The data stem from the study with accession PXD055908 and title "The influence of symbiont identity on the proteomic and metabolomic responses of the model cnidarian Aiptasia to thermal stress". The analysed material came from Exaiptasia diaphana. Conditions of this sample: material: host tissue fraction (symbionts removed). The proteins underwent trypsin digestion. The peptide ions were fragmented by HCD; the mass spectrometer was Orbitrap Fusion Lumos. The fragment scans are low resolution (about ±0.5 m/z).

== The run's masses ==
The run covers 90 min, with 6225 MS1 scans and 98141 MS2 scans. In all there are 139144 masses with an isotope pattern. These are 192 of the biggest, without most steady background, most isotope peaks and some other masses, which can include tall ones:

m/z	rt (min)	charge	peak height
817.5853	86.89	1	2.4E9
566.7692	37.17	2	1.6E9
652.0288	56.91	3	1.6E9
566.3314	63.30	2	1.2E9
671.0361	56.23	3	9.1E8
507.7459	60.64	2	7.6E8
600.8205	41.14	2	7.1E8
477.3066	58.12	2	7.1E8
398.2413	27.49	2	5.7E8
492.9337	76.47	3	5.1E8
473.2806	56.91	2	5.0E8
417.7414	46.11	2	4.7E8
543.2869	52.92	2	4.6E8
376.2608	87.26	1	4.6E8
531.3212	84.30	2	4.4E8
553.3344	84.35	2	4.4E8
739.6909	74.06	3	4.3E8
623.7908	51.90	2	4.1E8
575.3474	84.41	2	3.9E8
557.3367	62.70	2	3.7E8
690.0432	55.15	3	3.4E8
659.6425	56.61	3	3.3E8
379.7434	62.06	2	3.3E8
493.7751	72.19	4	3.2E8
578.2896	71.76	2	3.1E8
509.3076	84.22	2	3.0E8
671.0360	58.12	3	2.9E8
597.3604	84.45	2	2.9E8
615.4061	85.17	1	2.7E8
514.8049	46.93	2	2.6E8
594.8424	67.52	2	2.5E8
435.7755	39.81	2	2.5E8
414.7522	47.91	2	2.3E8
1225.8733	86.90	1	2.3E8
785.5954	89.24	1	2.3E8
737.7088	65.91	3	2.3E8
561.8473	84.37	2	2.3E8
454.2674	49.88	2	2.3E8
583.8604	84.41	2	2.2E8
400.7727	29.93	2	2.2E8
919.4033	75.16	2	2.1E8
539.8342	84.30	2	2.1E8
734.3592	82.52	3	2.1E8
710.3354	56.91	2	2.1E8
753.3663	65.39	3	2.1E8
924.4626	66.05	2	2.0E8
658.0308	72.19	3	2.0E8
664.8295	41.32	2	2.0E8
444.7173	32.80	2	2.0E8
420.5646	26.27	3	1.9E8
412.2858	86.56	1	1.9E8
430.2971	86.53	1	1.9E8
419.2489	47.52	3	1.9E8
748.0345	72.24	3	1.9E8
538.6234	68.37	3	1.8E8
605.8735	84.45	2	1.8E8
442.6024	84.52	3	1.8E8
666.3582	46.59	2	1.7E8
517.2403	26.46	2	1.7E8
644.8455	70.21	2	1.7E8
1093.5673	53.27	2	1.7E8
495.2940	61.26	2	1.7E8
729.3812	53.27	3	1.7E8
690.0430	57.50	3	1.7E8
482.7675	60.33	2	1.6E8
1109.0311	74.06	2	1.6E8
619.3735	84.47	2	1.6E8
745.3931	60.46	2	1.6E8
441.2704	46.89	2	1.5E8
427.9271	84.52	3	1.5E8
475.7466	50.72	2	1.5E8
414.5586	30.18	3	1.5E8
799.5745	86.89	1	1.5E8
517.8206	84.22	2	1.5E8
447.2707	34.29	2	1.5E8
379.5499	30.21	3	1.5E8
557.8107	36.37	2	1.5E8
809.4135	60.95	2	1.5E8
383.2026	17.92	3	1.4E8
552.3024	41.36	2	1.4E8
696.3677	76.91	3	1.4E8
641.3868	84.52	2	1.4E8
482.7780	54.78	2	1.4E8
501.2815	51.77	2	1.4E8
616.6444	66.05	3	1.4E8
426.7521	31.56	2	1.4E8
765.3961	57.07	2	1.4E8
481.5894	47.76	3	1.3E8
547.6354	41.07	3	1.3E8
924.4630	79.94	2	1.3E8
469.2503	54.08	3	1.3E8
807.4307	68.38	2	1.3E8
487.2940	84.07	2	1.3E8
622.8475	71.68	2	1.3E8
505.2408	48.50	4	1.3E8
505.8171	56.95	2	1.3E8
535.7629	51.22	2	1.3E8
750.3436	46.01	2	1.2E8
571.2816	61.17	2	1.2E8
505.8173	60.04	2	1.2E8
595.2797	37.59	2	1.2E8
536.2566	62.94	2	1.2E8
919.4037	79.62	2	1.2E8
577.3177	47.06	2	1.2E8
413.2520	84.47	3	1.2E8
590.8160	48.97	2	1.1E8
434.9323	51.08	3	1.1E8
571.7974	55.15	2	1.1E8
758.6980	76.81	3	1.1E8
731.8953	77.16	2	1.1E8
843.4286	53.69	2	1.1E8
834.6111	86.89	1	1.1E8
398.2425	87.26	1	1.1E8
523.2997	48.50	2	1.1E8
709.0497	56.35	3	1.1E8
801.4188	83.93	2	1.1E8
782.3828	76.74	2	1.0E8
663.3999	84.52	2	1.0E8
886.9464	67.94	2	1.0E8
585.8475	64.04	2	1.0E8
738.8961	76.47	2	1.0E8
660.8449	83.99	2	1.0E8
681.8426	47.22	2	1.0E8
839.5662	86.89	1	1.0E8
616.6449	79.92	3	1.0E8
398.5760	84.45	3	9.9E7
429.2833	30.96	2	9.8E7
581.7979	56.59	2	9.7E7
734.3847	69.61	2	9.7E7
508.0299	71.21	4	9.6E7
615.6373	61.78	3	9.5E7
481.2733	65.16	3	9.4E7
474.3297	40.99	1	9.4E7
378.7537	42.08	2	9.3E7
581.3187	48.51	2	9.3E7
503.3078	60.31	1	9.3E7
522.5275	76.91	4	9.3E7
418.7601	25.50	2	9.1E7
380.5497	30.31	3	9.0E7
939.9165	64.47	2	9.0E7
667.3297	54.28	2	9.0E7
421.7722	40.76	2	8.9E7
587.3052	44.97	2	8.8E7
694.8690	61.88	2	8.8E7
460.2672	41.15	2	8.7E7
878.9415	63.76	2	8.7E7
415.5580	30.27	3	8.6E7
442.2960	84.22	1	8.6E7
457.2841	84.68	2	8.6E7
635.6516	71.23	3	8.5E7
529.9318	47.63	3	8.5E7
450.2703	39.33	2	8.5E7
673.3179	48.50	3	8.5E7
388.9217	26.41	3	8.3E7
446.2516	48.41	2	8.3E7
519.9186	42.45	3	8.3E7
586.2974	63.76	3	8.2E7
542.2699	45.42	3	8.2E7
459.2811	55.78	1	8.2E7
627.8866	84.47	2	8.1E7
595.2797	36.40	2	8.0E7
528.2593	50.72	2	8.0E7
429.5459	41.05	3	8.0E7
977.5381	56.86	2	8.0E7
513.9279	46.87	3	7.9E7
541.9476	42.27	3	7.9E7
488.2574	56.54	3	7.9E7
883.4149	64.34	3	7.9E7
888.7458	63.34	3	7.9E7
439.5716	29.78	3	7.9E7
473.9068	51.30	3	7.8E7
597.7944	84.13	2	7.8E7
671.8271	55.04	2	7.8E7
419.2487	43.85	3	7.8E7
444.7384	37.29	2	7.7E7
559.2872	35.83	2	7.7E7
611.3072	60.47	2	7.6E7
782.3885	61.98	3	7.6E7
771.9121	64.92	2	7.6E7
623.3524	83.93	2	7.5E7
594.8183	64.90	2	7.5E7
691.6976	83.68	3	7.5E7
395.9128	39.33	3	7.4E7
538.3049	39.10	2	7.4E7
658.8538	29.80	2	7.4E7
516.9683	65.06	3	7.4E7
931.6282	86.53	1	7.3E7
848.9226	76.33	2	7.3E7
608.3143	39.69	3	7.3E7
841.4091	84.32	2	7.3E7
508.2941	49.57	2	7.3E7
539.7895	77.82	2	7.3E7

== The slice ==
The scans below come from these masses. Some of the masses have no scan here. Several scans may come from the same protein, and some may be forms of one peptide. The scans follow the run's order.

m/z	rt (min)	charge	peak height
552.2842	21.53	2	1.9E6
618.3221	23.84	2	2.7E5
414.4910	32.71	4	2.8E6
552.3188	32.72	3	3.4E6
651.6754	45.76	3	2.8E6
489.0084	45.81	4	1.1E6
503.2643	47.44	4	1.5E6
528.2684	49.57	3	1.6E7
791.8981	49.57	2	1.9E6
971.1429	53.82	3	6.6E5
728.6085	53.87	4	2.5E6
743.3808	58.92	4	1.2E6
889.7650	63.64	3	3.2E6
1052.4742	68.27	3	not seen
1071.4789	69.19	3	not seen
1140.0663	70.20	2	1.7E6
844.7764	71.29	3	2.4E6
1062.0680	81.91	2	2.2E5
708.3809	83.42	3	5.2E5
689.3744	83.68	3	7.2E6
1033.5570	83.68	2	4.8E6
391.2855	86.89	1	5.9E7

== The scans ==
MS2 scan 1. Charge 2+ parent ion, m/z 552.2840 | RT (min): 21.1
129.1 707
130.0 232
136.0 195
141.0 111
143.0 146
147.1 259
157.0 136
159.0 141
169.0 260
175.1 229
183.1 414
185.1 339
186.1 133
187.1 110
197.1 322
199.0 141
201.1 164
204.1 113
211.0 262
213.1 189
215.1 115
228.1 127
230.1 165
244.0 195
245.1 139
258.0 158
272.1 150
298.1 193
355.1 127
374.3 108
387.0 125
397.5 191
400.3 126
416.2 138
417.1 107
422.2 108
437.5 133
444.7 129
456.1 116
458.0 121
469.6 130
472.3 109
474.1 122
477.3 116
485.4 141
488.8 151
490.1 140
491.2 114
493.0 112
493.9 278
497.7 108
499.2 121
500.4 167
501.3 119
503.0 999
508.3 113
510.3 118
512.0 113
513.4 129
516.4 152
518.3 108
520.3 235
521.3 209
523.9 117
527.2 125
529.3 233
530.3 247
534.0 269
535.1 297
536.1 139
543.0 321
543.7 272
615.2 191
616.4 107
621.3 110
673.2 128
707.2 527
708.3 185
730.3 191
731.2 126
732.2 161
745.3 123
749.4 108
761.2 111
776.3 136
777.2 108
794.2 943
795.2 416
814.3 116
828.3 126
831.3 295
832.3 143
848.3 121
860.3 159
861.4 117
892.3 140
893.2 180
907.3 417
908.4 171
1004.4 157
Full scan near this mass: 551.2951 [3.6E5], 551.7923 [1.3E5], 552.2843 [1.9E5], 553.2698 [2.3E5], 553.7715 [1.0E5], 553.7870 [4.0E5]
What each peak is: 129.1 y1-18 | 147.1 y1 | 169.0 a2 | 197.1 b2 | 503.0 y10^2 | 543.0 parent-18^2 | 707.2 y7 | 708.3 y7 M+1 | 776.3 y8-18 | 794.2 y8 | 795.2 y8 M+1 | 907.3 y9 | 908.4 y9 M+1 | 1004.4 y10
Possible peptides: {"VPISPSSDSSK": "98%"}
Source protein: Calponin-homology (CH) domain-containing protein (A0A913WYH0)

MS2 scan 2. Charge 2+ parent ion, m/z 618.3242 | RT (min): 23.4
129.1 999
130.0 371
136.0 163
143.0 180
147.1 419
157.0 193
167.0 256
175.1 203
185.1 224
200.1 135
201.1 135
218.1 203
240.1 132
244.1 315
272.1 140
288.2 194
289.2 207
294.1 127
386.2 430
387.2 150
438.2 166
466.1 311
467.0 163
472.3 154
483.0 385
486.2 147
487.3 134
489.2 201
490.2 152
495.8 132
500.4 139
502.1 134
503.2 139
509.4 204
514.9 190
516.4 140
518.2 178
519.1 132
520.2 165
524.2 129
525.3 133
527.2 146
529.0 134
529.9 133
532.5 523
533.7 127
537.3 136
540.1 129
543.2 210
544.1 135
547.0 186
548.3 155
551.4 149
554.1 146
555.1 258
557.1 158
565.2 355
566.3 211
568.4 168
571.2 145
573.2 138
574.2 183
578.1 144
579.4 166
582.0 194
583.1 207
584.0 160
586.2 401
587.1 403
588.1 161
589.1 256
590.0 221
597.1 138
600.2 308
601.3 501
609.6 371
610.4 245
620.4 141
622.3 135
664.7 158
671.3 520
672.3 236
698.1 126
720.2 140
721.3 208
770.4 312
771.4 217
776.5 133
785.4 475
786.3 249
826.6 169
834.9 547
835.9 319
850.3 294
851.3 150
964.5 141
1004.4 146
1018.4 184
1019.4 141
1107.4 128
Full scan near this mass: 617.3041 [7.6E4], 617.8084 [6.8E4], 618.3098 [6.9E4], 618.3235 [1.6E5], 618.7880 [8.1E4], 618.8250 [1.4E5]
What each peak is: 129.1 y1-18 | 147.1 y1 | 200.1 y2-18 | 218.1 y2 | 244.1 a3 | 272.1 b3 | 289.2 y3 | 386.2 y4 | 387.2 y4 M+1 | 438.2 a4 | 466.1 b4 | 483.0 y9^2 | 532.5 y10^2 | 565.2 b5 | 609.6 parent-18^2 | 622.3 b6 | 671.3 y7 | 672.3 y7 M+1 | 721.3 b7 | 770.4 y8 | 850.3 b8 | 851.3 b8 M+1 | 964.5 y9 | 1018.4 b10 | 1019.4 b10 M+1
Possible peptides: {"GDVH[Carbamidomethyl]VGVEPAAK": "90%"}
Source protein: Calponin-homology (CH) domain-containing protein (A0A913WYH0)

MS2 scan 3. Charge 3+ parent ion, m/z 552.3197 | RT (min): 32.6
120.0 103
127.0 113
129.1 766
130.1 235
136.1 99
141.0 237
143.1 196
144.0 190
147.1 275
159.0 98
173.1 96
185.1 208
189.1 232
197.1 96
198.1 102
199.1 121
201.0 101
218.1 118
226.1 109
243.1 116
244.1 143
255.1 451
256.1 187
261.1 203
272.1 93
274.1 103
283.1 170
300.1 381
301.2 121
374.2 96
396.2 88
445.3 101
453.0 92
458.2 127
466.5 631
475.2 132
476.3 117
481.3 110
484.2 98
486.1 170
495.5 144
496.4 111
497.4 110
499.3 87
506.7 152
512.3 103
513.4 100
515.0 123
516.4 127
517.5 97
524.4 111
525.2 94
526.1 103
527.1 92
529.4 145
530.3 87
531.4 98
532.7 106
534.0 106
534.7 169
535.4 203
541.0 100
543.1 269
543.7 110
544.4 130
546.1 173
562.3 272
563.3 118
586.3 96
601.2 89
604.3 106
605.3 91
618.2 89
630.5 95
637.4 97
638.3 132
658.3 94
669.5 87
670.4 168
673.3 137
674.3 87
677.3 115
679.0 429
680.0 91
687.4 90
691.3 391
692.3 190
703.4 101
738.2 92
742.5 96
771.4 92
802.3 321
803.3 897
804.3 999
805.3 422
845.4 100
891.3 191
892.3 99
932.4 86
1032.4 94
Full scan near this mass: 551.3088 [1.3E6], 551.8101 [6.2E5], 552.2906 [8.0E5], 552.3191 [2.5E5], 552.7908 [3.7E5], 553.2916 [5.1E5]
What each peak is: 129.1 y1-18 | 147.1 y1 | 218.1 y2 | 396.2 b4 | 516.4 y9^2 | 604.3 y5 | 630.5 y11^2 | 679.0 y12^2 | 703.4 y6 | 804.3 y7 | 805.3 y7 M+1
Possible peptides: {"GLKPVENITVKEEAK": "99%"}
Source protein: Calponin-homology (CH) domain-containing protein (A0A913WYH0)

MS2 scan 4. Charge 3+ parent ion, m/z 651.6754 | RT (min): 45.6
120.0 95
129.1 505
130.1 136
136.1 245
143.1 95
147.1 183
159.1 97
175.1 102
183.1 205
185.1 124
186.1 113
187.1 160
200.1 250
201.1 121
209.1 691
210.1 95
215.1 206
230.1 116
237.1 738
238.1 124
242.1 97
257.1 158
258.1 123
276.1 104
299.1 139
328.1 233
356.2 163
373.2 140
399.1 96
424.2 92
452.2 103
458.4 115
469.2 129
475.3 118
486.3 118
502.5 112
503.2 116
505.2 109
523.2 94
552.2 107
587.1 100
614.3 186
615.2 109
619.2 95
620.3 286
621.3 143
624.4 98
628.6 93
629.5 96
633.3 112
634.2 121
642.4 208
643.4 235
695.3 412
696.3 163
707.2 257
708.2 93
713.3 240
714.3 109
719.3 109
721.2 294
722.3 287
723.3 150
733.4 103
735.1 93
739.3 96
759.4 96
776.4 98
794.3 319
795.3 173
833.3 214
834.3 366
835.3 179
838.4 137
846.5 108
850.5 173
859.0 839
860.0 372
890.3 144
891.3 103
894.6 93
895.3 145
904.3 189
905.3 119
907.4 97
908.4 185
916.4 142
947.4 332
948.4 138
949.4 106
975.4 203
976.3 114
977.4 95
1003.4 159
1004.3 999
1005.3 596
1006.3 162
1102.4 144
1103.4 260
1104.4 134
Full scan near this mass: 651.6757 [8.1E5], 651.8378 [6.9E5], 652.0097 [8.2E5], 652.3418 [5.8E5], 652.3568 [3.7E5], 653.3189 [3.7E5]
Against scan 1, the neutral mass is about 849.45 Da heavier. Shared peaks include that scan's y1, y7, y8, y9 and y10.
What each peak is: 120.0 immonium F | 129.1 y1-18 | 147.1 y1 | 209.1 a2 | 237.1 b2 | 373.2 b4-18 | 475.3 b9^2 | 505.2 y5-18 | 523.2 y5 | 552.2 y11^2 | 707.2 y7 | 708.2 y7 M+1 | 759.4 b15^2 | 794.3 y8 | 795.3 y8 M+1 | 859.0 y17^2 | 907.4 y9 | 908.4 y18^2 | 1004.3 y10 | 1005.3 y10 M+1 | 1103.4 y11 | 1104.4 y11 M+1
Possible peptides: {"HVPGSPFKVPISPSSDSSK": "99%"}
Source protein: Calponin-homology (CH) domain-containing protein (A0A913WYH0)

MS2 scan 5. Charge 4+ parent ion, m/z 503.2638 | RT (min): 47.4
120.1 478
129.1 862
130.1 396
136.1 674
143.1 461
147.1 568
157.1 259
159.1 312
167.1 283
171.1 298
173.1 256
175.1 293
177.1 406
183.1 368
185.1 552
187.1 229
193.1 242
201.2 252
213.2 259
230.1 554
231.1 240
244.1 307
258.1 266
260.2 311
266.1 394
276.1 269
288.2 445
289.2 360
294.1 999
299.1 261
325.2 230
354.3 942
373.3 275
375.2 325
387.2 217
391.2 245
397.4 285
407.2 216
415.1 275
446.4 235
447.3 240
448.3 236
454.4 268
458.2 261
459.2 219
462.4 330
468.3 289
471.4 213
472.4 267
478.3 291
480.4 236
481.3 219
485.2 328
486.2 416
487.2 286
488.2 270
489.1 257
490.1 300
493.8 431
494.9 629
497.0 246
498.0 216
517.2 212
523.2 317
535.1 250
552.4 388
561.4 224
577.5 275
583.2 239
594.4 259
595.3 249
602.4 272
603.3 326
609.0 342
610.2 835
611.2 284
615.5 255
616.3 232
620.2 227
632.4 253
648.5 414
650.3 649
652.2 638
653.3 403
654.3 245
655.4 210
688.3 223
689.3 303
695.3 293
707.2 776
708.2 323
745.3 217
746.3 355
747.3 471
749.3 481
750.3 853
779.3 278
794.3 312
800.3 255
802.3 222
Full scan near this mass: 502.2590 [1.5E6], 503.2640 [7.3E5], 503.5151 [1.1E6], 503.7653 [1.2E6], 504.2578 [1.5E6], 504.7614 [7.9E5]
Compared with scan 4, the neutral mass is about 57.02 Da heavier. Shared peaks include that scan's y1, y5, y7 and y8. Moved by the same mass: that scan's b2 to 294.1.
What each peak is: 120.1 immonium F | 147.1 y1 | 167.1 a1 | 266.1 a2 | 276.1 b2-18 | 294.1 b2 | 391.2 b3 | 454.4 y9^2 or b8^2 | 517.2 b5-18 | 523.2 y5 | 535.1 b5 | 552.4 y11^2 or b10^2 | 609.0 b11^2 | 610.2 y6 | 611.2 y6 M+1 | 632.4 b6 | 652.2 b12^2 | 707.2 y7 | 708.2 y7 M+1 | 779.3 b7 | 794.3 y8
Possible peptides: {"[Carbamidomethyl]-HVPGSPFKVPISPSSDSSK": "50%", "H[Carbamidomethyl]VPGSPFKVPISPSSDSSK": "25%", "other": "25%"}
Source protein: Calponin-homology (CH) domain-containing protein (A0A913WYH0), if the peptide is right

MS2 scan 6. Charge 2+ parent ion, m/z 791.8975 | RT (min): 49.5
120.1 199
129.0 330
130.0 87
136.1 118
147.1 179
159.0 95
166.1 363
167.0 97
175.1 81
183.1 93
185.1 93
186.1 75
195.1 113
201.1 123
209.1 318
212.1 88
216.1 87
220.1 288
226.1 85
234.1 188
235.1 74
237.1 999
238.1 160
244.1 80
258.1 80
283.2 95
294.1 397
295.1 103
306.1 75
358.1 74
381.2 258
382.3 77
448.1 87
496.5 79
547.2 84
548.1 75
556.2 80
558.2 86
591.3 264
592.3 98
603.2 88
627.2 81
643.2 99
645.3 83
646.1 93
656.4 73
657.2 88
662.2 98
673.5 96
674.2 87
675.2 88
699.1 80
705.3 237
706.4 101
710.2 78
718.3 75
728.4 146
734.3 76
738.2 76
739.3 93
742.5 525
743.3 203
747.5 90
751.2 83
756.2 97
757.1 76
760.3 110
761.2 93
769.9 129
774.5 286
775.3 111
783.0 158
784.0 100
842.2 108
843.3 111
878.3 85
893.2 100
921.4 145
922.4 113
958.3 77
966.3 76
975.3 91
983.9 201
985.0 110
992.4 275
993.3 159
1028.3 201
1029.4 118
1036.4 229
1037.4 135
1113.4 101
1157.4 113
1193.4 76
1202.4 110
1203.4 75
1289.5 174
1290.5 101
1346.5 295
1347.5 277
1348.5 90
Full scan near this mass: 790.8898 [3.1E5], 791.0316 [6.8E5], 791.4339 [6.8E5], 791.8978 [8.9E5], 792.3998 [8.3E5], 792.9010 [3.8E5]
What each peak is: 120.1 immonium F | 129.0 y1-18 | 147.1 y1 | 209.1 a2 | 216.1 y2-18 | 234.1 y2 | 237.1 b2 | 294.1 b3 | 381.2 y3 | 382.3 y3 M+1 | 448.1 b5 | 547.2 b6 | 591.3 y5 | 592.3 y5 M+1 | 645.3 y12^2 or b7-17 | 662.2 b7 | 705.3 y6 | 706.4 y6 M+1 | 742.5 y14^2 | 783.0 parent-18^2 | 878.3 b9 | 921.4 y8 | 992.4 b10 | 993.3 b10 M+1 | 1036.4 y9 | 1037.4 y9 M+1 | 1202.4 b12 | 1203.4 b12 M+1 | 1289.5 y12 | 1290.5 y12 M+1 | 1346.5 y13 | 1347.5 y13 M+1
Possible peptides: {"VHGPGVDTDNPLFSK": "99%"}
Source protein: Calponin-homology (CH) domain-containing protein (A0A913WYH0)

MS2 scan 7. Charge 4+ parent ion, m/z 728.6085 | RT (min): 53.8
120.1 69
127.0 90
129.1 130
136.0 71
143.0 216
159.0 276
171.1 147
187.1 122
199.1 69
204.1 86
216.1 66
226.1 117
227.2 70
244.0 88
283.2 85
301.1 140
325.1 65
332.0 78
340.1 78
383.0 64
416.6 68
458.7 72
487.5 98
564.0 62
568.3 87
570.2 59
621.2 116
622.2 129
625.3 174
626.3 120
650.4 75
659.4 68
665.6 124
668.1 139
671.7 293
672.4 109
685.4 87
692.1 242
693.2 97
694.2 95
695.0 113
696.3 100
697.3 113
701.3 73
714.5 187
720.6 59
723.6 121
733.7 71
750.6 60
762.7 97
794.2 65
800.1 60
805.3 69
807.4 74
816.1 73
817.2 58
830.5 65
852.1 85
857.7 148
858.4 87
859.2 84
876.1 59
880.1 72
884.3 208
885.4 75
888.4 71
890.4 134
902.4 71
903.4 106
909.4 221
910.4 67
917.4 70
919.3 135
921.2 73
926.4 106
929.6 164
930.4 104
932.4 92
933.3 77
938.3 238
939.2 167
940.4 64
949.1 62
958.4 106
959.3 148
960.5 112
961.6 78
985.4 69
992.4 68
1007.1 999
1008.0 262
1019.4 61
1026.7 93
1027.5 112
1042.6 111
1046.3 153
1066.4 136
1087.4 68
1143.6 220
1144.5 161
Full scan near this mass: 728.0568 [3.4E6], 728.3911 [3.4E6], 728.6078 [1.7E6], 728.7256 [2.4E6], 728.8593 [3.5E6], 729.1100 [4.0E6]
What each peak is: 120.1 immonium F | 136.0 immonium Y | 159.0 a2 | 187.1 b2 | 204.1 y2 | 216.1 a3 | 226.1 b3-18 | 244.0 b3 | 332.0 y4 | 621.2 y6 | 692.1 y7 | 693.2 y7 M+1 | 714.5 y13^2 | 805.3 y8 | 902.4 y9-17 | 917.4 b10 | 919.3 y9 | 938.3 y27^3 | 1026.7 y19^2 | 1066.4 y10 | 1143.6 y21^2
Possible peptides: {"VSGPGVEPHGVEPNKPTYFNIAC[Carbamidomethyl]EGAGK": "99%"}
Source protein: Calponin-homology (CH) domain-containing protein (A0A913WYH0)

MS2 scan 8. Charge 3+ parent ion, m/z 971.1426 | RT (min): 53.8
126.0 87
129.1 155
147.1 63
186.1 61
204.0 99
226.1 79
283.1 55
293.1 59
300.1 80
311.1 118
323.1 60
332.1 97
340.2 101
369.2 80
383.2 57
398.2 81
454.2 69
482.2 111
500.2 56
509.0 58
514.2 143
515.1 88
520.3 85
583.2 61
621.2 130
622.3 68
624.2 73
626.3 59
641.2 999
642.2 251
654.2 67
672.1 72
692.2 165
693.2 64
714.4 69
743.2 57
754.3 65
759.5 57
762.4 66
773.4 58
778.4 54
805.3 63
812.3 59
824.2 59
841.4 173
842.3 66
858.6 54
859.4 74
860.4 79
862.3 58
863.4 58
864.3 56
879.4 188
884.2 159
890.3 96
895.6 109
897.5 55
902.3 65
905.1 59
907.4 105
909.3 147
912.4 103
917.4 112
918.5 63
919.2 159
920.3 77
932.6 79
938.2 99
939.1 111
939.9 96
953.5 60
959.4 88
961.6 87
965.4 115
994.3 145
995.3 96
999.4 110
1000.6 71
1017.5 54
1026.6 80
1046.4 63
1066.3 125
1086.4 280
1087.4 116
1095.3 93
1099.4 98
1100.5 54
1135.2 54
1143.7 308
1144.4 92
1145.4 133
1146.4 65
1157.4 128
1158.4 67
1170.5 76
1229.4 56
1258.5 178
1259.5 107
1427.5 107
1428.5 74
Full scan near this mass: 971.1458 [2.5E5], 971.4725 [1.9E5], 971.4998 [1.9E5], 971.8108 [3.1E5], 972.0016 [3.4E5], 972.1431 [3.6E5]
Same neutral mass as scan 7, at another charge and at about the same time. Shared peaks include scan 7's y6, y7, y8, y9, y10, y19^2, y21^2 and y27^3.
What each peak is: 129.1 y1-18 | 147.1 y1 | 186.1 y2-18 | 204.0 y2 | 311.1 y6^2 | 323.1 b4-18 | 332.1 y4 | 398.2 b5 | 621.2 y6 | 622.3 y6 M+1 | 626.3 b7 | 692.2 y7 | 693.2 y7 M+1 | 778.4 y14^2 | 805.3 y8 | 860.4 b9 | 884.2 y16^2 or y25-18^3 | 890.3 y25^3 | 902.3 y9-17 | 909.3 y26^3 | 917.4 b10 | 918.5 b10 M+1 | 919.2 y9 | 920.3 y9 M+1 | 938.2 y27^3 | 965.4 parent-18^3 | 1026.6 y19^2 | 1066.3 y10 | 1086.4 y20-17^2 or y20-18^2 | 1095.3 y20^2 | 1143.7 y21^2 | 1145.4 b12 | 1146.4 b12 M+1 | 1229.4 y11 | 1427.5 y13 | 1428.5 y13 M+1
Possible peptides: {"VSGPGVEPHGVEPNKPTYFNIAC[Carbamidomethyl]EGAGK": "99%"}
Source protein: Calponin-homology (CH) domain-containing protein (A0A913WYH0)

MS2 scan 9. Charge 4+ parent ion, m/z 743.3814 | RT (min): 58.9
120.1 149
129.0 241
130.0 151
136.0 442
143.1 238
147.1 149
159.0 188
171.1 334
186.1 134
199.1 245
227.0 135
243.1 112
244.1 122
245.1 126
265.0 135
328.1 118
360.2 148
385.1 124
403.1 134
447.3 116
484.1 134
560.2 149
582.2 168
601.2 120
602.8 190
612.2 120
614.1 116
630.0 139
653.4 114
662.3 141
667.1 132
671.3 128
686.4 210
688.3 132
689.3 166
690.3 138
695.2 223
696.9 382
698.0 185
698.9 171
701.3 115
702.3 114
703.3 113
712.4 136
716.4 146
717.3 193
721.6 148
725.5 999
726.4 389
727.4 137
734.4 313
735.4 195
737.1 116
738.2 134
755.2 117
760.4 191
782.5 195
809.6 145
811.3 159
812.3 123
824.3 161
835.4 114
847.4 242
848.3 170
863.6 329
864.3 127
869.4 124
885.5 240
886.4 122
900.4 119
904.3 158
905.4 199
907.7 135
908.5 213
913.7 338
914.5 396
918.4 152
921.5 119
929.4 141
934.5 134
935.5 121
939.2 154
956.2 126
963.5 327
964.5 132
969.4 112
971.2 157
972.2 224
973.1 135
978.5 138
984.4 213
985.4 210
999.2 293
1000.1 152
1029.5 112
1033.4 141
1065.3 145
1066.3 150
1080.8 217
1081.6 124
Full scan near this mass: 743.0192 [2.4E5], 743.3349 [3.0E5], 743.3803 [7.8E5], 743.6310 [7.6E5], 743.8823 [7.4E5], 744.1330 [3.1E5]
What each peak is: 136.0 immonium Y | 147.1 y1 | 171.1 a2 | 199.1 b2 | 328.1 b3 | 360.2 y3 | 725.5 y12^2 | 811.3 b8 | 863.6 y14^2 | 914.5 y15^2 | 963.5 y16^2 | 999.2 y17^2 | 1080.8 y18^2
Possible peptides: {"VVEESPGIYAVTYIPNEEGRH[Carbamidomethyl]NVNVK": "15%", "VVEESPGIYAVTYIPNE[Carbamidomethyl]EGRHNVNVK": "5%", "VVEESPGIYAVTYIPNEE[Carbamidomethyl]GRHNVNVK": "5%", "other": "75%"}
Source protein: Calponin-homology (CH) domain-containing protein (A0A913WYH0), if the peptide is right

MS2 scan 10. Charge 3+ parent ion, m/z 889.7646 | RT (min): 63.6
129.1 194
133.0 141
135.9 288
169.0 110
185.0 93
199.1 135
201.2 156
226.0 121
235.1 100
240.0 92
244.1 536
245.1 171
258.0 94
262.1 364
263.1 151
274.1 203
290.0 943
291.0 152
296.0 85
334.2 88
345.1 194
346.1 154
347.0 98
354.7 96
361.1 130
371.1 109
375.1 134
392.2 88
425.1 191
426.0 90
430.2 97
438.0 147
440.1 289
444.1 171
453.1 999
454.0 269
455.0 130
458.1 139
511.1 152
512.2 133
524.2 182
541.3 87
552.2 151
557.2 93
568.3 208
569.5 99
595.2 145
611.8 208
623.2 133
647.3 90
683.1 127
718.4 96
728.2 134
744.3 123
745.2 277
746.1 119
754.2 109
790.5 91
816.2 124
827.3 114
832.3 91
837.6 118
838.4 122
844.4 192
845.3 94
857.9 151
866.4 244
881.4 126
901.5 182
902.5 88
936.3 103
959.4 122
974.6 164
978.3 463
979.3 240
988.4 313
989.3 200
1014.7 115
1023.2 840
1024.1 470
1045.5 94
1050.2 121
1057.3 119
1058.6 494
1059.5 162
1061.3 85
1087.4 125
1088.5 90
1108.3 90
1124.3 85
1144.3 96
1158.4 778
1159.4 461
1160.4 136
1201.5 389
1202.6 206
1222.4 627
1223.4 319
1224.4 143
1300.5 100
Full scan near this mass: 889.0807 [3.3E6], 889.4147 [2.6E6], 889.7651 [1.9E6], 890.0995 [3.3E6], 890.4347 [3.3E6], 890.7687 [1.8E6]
What each peak is: 133.0 a1 | 135.9 immonium Y | 244.1 y2 | 262.1 a2 | 290.0 b2 | 425.1 a3 | 440.1 y4 | 453.1 b3 | 454.0 b3 M+1 | 568.3 y5 | 569.5 y5 M+1 | 595.2 a5 | 623.2 b5 | 754.2 y7 | 838.4 y15^2 | 866.4 y16^2 | 901.5 y8 | 902.5 y8 M+1 | 936.3 b8 | 974.6 y18^2 | 988.4 y9 | 989.3 y9 M+1 | 1023.2 y19^2 | 1058.6 y20^2 | 1087.4 y10 | 1088.5 y10 M+1 | 1108.3 y21^2 | 1201.5 y11 | 1202.6 y11 M+1
Possible peptides: {"C[Carbamidomethyl]EYVAPSEGPYNVNVSFADKPVPK": "99%"}
Source protein: Calponin-homology (CH) domain-containing protein (A0A913WYH0)

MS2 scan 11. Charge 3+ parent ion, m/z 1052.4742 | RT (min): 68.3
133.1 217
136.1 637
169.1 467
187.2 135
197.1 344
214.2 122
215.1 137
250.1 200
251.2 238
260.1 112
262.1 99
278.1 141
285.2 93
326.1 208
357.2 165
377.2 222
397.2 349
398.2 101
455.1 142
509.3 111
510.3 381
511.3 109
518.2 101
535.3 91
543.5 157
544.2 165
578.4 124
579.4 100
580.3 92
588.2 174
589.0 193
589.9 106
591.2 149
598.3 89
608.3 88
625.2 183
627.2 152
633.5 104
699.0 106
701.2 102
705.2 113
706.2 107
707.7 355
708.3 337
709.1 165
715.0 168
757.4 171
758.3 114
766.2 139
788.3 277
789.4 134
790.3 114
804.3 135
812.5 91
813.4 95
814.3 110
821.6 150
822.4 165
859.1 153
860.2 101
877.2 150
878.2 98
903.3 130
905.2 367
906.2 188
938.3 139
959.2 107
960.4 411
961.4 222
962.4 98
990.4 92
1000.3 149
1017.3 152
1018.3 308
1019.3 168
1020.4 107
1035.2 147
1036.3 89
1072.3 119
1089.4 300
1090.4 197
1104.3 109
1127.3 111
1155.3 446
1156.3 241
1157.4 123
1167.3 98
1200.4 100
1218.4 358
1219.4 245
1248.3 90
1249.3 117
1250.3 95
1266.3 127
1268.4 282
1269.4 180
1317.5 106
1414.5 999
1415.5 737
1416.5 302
What each peak is: 136.1 immonium Y | 197.1 b2-18 | 215.1 b2 | 260.1 y2 | 397.2 y3 | 398.2 y3 M+1 | 510.3 y4 | 511.3 y4 M+1 | 591.2 b5 | 608.3 y5-17 | 625.2 y5 | 705.2 b6 | 707.7 y18^3 or y12^2 | 757.4 y13^2 | 788.3 y6 | 789.4 y6 M+1 | 877.2 b8 | 878.2 b8 M+1 | 903.3 y7 | 960.4 y8 | 961.4 y8 M+1 | 1017.3 b10-18 | 1018.3 b10-17 | 1019.3 b10-17 M+1 | 1035.2 b10 | 1036.3 b10 M+1 | 1089.4 y9 | 1090.4 y9 M+1 | 1167.3 a11 | 1218.4 y10 | 1219.4 y10 M+1 | 1248.3 b12-18 | 1317.5 y11 | 1414.5 y12 | 1415.5 y12 M+1
Possible peptides: {"LTC[Carbamidomethyl]TDNGDGTC[Carbamidomethyl]AVNYVPVEEGDYDIHIK": "99%"}
Source protein: Calponin-homology (CH) domain-containing protein (A0A913WYH0)

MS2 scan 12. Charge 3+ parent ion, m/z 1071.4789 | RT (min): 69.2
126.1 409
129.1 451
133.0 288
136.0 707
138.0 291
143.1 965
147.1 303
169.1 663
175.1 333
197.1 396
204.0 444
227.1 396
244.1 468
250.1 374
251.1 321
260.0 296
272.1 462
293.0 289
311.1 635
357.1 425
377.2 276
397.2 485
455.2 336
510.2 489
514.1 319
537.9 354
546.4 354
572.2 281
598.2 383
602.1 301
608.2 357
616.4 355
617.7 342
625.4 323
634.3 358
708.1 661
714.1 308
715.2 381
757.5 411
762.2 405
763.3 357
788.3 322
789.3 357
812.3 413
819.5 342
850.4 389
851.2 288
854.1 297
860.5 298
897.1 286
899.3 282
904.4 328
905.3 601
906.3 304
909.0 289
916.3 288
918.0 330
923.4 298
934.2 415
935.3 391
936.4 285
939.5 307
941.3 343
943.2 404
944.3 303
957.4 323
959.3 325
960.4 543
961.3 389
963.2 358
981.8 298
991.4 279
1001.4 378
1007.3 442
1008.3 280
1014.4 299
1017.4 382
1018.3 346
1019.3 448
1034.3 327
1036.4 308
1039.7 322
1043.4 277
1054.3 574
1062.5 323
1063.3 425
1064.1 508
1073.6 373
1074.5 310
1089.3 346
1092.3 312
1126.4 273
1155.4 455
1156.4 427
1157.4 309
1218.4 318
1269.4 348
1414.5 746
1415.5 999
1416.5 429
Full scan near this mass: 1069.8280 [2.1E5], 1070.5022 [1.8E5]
Compared with scan 11, this peptide measures about 57.01 Da heavier. The peaks in common include scan 11's y3, y4, y5, y6, y8, y9, y10 and y12. Moved by the same mass: scan 11's b2 to 272.1, b6 to 762.2, b8 to 934.2, b10 to 1092.3.
What each peak is: 136.0 immonium Y | 143.1 a1 | 147.1 y1 | 244.1 a2 | 260.0 y2 | 272.1 b2 | 397.2 y3 | 510.2 y4 | 625.4 y5 | 762.2 b6 | 788.3 y6 | 850.4 b15^2 | 916.3 b8-18 | 934.2 b8 | 960.4 y8 | 961.3 y8 M+1 | 991.4 b9 | 1062.5 b19^2 | 1089.3 y9 | 1092.3 b10 | 1155.4 b21^2 | 1218.4 y10 | 1414.5 y12
Possible peptides: {"[Carbamidomethyl]-LTC[Carbamidomethyl]TDNGDGTC[Carbamidomethyl]AVNYVPVEEGDYDIHIK": "50%", "LTC[Carbamidomethyl]TD[Carbamidomethyl]NGDGTC[Carbamidomethyl]AVNYVPVEEGDYDIHIK": "10%", "LTC[Carbamidomethyl]TDNGD[Carbamidomethyl]GTC[Carbamidomethyl]AVNYVPVEEGDYDIHIK": "5%", "other": "35%"}
Source protein: Calponin-homology (CH) domain-containing protein (A0A913WYH0), if the peptide is right

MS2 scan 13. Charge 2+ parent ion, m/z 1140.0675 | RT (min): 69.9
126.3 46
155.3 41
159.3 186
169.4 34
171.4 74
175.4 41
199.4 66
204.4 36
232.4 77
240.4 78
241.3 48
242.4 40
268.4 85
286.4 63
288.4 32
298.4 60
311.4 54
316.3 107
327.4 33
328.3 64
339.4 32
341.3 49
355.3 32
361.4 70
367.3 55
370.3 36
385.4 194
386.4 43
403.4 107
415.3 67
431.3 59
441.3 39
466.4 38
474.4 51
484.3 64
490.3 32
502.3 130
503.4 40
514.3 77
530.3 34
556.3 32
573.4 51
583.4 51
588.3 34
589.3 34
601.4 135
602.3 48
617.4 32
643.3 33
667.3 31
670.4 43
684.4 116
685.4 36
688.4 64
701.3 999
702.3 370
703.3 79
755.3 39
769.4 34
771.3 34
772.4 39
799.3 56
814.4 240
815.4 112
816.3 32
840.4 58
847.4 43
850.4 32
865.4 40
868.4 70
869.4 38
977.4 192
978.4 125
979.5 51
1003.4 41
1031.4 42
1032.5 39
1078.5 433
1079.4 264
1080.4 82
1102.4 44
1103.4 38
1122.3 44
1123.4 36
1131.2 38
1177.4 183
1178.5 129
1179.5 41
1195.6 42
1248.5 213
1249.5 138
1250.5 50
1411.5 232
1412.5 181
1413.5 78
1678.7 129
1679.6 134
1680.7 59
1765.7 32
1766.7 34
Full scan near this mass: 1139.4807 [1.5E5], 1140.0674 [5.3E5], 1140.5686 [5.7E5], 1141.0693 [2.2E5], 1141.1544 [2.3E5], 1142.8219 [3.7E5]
What each peak is: 385.4 b3 | 386.4 b3 M+1 | 490.3 y4 | 514.3 b4 | 601.4 b5 | 602.3 b5 M+1 | 670.4 a6 | 684.4 y6-17 | 685.4 y6-17 M+1 | 701.3 y6 | 702.3 y6 M+1 | 755.3 b7 | 814.4 y7 | 815.4 y7 M+1 | 840.4 a8 | 850.4 b8-18 | 868.4 b8 | 869.4 b8 M+1 | 977.4 y8 | 978.4 y8 M+1 | 1003.4 a9 | 1031.4 b9 | 1078.5 y9 | 1079.4 y9 M+1 | 1102.4 b10 | 1103.4 b10 M+1 | 1177.4 y10 | 1178.5 y10 M+1 | 1248.5 y11 | 1249.5 y11 M+1 | 1411.5 y12 | 1412.5 y12 M+1 | 1678.7 y15 | 1679.6 y15 M+1 | 1765.7 y16 | 1766.7 y16 M+1
Possible peptides: {"VVE[Carbamidomethyl]ESPGIYAVTYIPNEEGR": "35%", "[Carbamidomethyl]-VVEESPGIYAVTYIPNEEGR": "30%", "VVEE[Carbamidomethyl]SPGIYAVTYIPNEEGR": "10%", "other": "25%"}
Source protein: Calponin-homology (CH) domain-containing protein (A0A913WYH0), if the peptide is right

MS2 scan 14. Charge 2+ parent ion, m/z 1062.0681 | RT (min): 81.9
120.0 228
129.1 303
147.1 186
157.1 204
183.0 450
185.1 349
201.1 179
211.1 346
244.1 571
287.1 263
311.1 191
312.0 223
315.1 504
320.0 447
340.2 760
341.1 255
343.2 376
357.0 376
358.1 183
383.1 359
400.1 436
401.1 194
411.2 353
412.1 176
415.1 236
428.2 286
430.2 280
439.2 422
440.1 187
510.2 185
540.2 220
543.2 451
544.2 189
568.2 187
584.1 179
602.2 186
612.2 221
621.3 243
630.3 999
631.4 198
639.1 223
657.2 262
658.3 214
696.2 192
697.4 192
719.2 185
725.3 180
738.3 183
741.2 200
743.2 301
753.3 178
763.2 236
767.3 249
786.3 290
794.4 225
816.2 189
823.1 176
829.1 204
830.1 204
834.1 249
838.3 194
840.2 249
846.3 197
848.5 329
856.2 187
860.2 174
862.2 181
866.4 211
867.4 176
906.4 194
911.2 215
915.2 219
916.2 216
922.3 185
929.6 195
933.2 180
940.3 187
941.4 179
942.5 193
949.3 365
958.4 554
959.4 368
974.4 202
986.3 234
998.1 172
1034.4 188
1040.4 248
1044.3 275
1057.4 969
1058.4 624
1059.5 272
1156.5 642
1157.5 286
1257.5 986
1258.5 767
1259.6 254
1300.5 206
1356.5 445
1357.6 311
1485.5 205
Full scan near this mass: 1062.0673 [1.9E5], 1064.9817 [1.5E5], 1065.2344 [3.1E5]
What each peak is: 147.1 y1 | 157.1 a2 | 185.1 b2 | 343.2 y3 | 357.0 b4 | 400.1 a5 | 428.2 b5 | 430.2 y4 | 544.2 y5 | 657.2 y6 | 743.2 y13^2 | 767.3 b8 | 786.3 y7 | 838.3 a9 | 848.5 y15^2 | 866.4 b9 | 958.4 y8 | 959.4 y8 M+1 | 1040.4 y9-17 | 1057.4 y9 | 1058.4 y9 M+1 | 1156.5 y10 | 1157.5 y10 M+1 | 1257.5 y11 | 1258.5 y11 M+1 | 1356.5 y12 | 1357.6 y12 M+1
Possible peptides: {"LAGDAPLEVTVVD[Carbamidomethyl]ELNSPVK": "75%", "LAGDAPLEVTVVDE[Carbamidomethyl]LNSPVK": "10%"}
Source protein: Calponin-homology (CH) domain-containing protein (A0A913WYH0)

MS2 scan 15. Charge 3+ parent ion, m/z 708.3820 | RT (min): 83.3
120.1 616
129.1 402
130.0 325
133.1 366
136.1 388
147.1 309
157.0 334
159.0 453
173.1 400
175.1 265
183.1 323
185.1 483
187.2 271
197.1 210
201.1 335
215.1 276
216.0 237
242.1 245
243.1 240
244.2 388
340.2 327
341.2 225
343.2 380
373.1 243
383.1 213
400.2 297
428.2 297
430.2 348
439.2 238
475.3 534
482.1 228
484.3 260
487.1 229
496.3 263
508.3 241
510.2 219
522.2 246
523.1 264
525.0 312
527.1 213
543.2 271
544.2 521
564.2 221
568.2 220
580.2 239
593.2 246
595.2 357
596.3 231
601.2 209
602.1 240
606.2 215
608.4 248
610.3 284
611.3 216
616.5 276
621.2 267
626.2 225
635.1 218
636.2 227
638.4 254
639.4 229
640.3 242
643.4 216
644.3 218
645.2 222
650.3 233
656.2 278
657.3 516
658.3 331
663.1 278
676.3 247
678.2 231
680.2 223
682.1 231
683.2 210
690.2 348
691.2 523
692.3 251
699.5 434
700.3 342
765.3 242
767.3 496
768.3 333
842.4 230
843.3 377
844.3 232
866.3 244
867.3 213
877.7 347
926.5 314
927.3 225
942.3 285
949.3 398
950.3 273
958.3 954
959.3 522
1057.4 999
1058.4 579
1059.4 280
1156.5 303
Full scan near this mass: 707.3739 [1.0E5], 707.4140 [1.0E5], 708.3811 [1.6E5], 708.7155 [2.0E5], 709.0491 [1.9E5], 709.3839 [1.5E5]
What each peak is: 147.1 y1 | 157.0 a2 | 185.1 b2 | 242.1 b3 | 343.2 y3 | 428.2 b5 | 430.2 y4 | 475.3 b10-18^2 | 484.3 b10^2 | 527.1 y5-17 | 544.2 y5 | 610.3 a7 | 638.4 b7 | 640.3 y6-17 | 657.3 y6 | 767.3 b8 | 843.3 y7 | 844.3 y7 M+1 | 866.3 b9 | 958.3 y8 | 959.3 y8 M+1 | 1057.4 y9 | 1058.4 y9 M+1 | 1156.5 y10
Possible peptides: {"LAGDAPLEVTVVDE[Carbamidomethyl]LNSPVK": "65%", "LAGDAPLEVTVVD[Carbamidomethyl]ELNSPVK": "10%", "other": "25%"}
Source protein: Calponin-homology (CH) domain-containing protein (A0A913WYH0), if the peptide is right

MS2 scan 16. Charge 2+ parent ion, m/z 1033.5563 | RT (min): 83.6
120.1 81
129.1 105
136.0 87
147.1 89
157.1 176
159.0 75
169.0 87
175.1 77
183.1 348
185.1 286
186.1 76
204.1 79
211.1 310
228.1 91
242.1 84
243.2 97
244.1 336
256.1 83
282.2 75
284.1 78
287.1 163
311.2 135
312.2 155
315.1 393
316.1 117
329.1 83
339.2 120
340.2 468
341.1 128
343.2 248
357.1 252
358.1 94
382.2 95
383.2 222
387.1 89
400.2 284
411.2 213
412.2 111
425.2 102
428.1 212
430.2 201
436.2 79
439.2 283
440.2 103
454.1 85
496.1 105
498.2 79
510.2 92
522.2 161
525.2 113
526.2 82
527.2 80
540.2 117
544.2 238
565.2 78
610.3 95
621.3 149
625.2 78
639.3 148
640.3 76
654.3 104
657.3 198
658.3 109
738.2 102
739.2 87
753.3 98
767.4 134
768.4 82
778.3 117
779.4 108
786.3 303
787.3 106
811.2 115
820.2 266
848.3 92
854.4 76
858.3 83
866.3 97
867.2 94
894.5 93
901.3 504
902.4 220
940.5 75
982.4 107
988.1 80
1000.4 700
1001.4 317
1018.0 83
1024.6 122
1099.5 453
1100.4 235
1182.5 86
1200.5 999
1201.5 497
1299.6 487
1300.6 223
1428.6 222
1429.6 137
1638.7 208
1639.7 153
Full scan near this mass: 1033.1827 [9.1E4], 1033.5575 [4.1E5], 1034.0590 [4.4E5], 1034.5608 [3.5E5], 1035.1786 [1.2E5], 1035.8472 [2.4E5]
What each peak is: 147.1 y1 | 157.1 a2 | 185.1 b2 | 228.1 y2-18 | 242.1 b3 | 329.1 a4 | 343.2 y3 | 357.1 b4 | 400.2 a5 | 428.1 b5 | 430.2 y4 | 525.2 b6 | 544.2 y5 | 610.3 a7 | 639.3 y6-18 | 657.3 y6 | 658.3 y6 M+1 | 767.4 b8 | 786.3 y7 | 787.3 y7 M+1 | 848.3 b9-18 | 866.3 b9 | 901.3 y8 | 902.4 y8 M+1 | 1000.4 y9 | 1001.4 y9 M+1 | 1024.6 parent-18^2 | 1099.5 y10 | 1100.4 y10 M+1 | 1200.5 y11 | 1201.5 y11 M+1 | 1299.6 y12 | 1300.6 y12 M+1 | 1428.6 y13 | 1429.6 y13 M+1 | 1638.7 y15 | 1639.7 y15 M+1
Possible peptides: {"LAGDAPLEVTVVDELNSPVK": "99%"}
Source protein: Calponin-homology (CH) domain-containing protein (A0A913WYH0)

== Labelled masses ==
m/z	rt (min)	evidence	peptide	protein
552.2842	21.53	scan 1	VPISPSSDSSK	Calponin-homology (CH) domain-containing protein (A0A913WYH0)
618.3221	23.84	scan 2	GDVH[Carbamidomethyl]VGVEPAAK	Calponin-homology (CH) domain-containing protein (A0A913WYH0)
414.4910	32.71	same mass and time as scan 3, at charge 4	GLKPVENITVKEEAK	Calponin-homology (CH) domain-containing protein (A0A913WYH0)
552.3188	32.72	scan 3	GLKPVENITVKEEAK	Calponin-homology (CH) domain-containing protein (A0A913WYH0)
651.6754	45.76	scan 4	HVPGSPFKVPISPSSDSSK	Calponin-homology (CH) domain-containing protein (A0A913WYH0)
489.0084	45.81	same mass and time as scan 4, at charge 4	HVPGSPFKVPISPSSDSSK	Calponin-homology (CH) domain-containing protein (A0A913WYH0)
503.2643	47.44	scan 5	[Carbamidomethyl]-HVPGSPFKVPISPSSDSSK (uncertain)	Calponin-homology (CH) domain-containing protein (A0A913WYH0), if the peptide is right
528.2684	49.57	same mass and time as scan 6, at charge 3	VHGPGVDTDNPLFSK	Calponin-homology (CH) domain-containing protein (A0A913WYH0)
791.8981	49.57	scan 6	VHGPGVDTDNPLFSK	Calponin-homology (CH) domain-containing protein (A0A913WYH0)
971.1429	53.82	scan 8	VSGPGVEPHGVEPNKPTYFNIAC[Carbamidomethyl]EGAGK	Calponin-homology (CH) domain-containing protein (A0A913WYH0)
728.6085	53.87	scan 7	VSGPGVEPHGVEPNKPTYFNIAC[Carbamidomethyl]EGAGK	Calponin-homology (CH) domain-containing protein (A0A913WYH0)
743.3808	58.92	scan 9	VVEESPGIYAVTYIPNEEGRH[Carbamidomethyl]NVNVK (only a guess)	Calponin-homology (CH) domain-containing protein (A0A913WYH0), if the peptide is right
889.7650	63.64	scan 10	C[Carbamidomethyl]EYVAPSEGPYNVNVSFADKPVPK	Calponin-homology (CH) domain-containing protein (A0A913WYH0)
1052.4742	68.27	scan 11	LTC[Carbamidomethyl]TDNGDGTC[Carbamidomethyl]AVNYVPVEEGDYDIHIK	Calponin-homology (CH) domain-containing protein (A0A913WYH0)
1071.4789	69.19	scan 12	[Carbamidomethyl]-LTC[Carbamidomethyl]TDNGDGTC[Carbamidomethyl]AVNYVPVEEGDYDIHIK (uncertain)	Calponin-homology (CH) domain-containing protein (A0A913WYH0), if the peptide is right
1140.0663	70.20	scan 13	VVE[Carbamidomethyl]ESPGIYAVTYIPNEEGR (only a guess)	Calponin-homology (CH) domain-containing protein (A0A913WYH0), if the peptide is right
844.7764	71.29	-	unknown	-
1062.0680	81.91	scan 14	LAGDAPLEVTVVD[Carbamidomethyl]ELNSPVK (site uncertain)	Calponin-homology (CH) domain-containing protein (A0A913WYH0)
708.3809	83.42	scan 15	LAGDAPLEVTVVDE[Carbamidomethyl]LNSPVK (uncertain)	Calponin-homology (CH) domain-containing protein (A0A913WYH0), if the peptide is right
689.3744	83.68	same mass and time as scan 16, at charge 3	LAGDAPLEVTVVDELNSPVK	Calponin-homology (CH) domain-containing protein (A0A913WYH0)
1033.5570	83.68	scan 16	LAGDAPLEVTVVDELNSPVK	Calponin-homology (CH) domain-containing protein (A0A913WYH0)
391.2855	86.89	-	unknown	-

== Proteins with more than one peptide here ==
- Scans 1, 2, 3, 4, 6, 7, 8, 10, 11, 14 and 16: 9 peptides of Calponin-homology (CH) domain-containing protein (A0A913WYH0). These scans cover residues 1178-1197, 1230-1248, 1251-1305, 1310-1333, 1486-1513 and 1539-1553 of its 3233 residues. Scans 5, 9, 12, 13 and 15 may belong here too.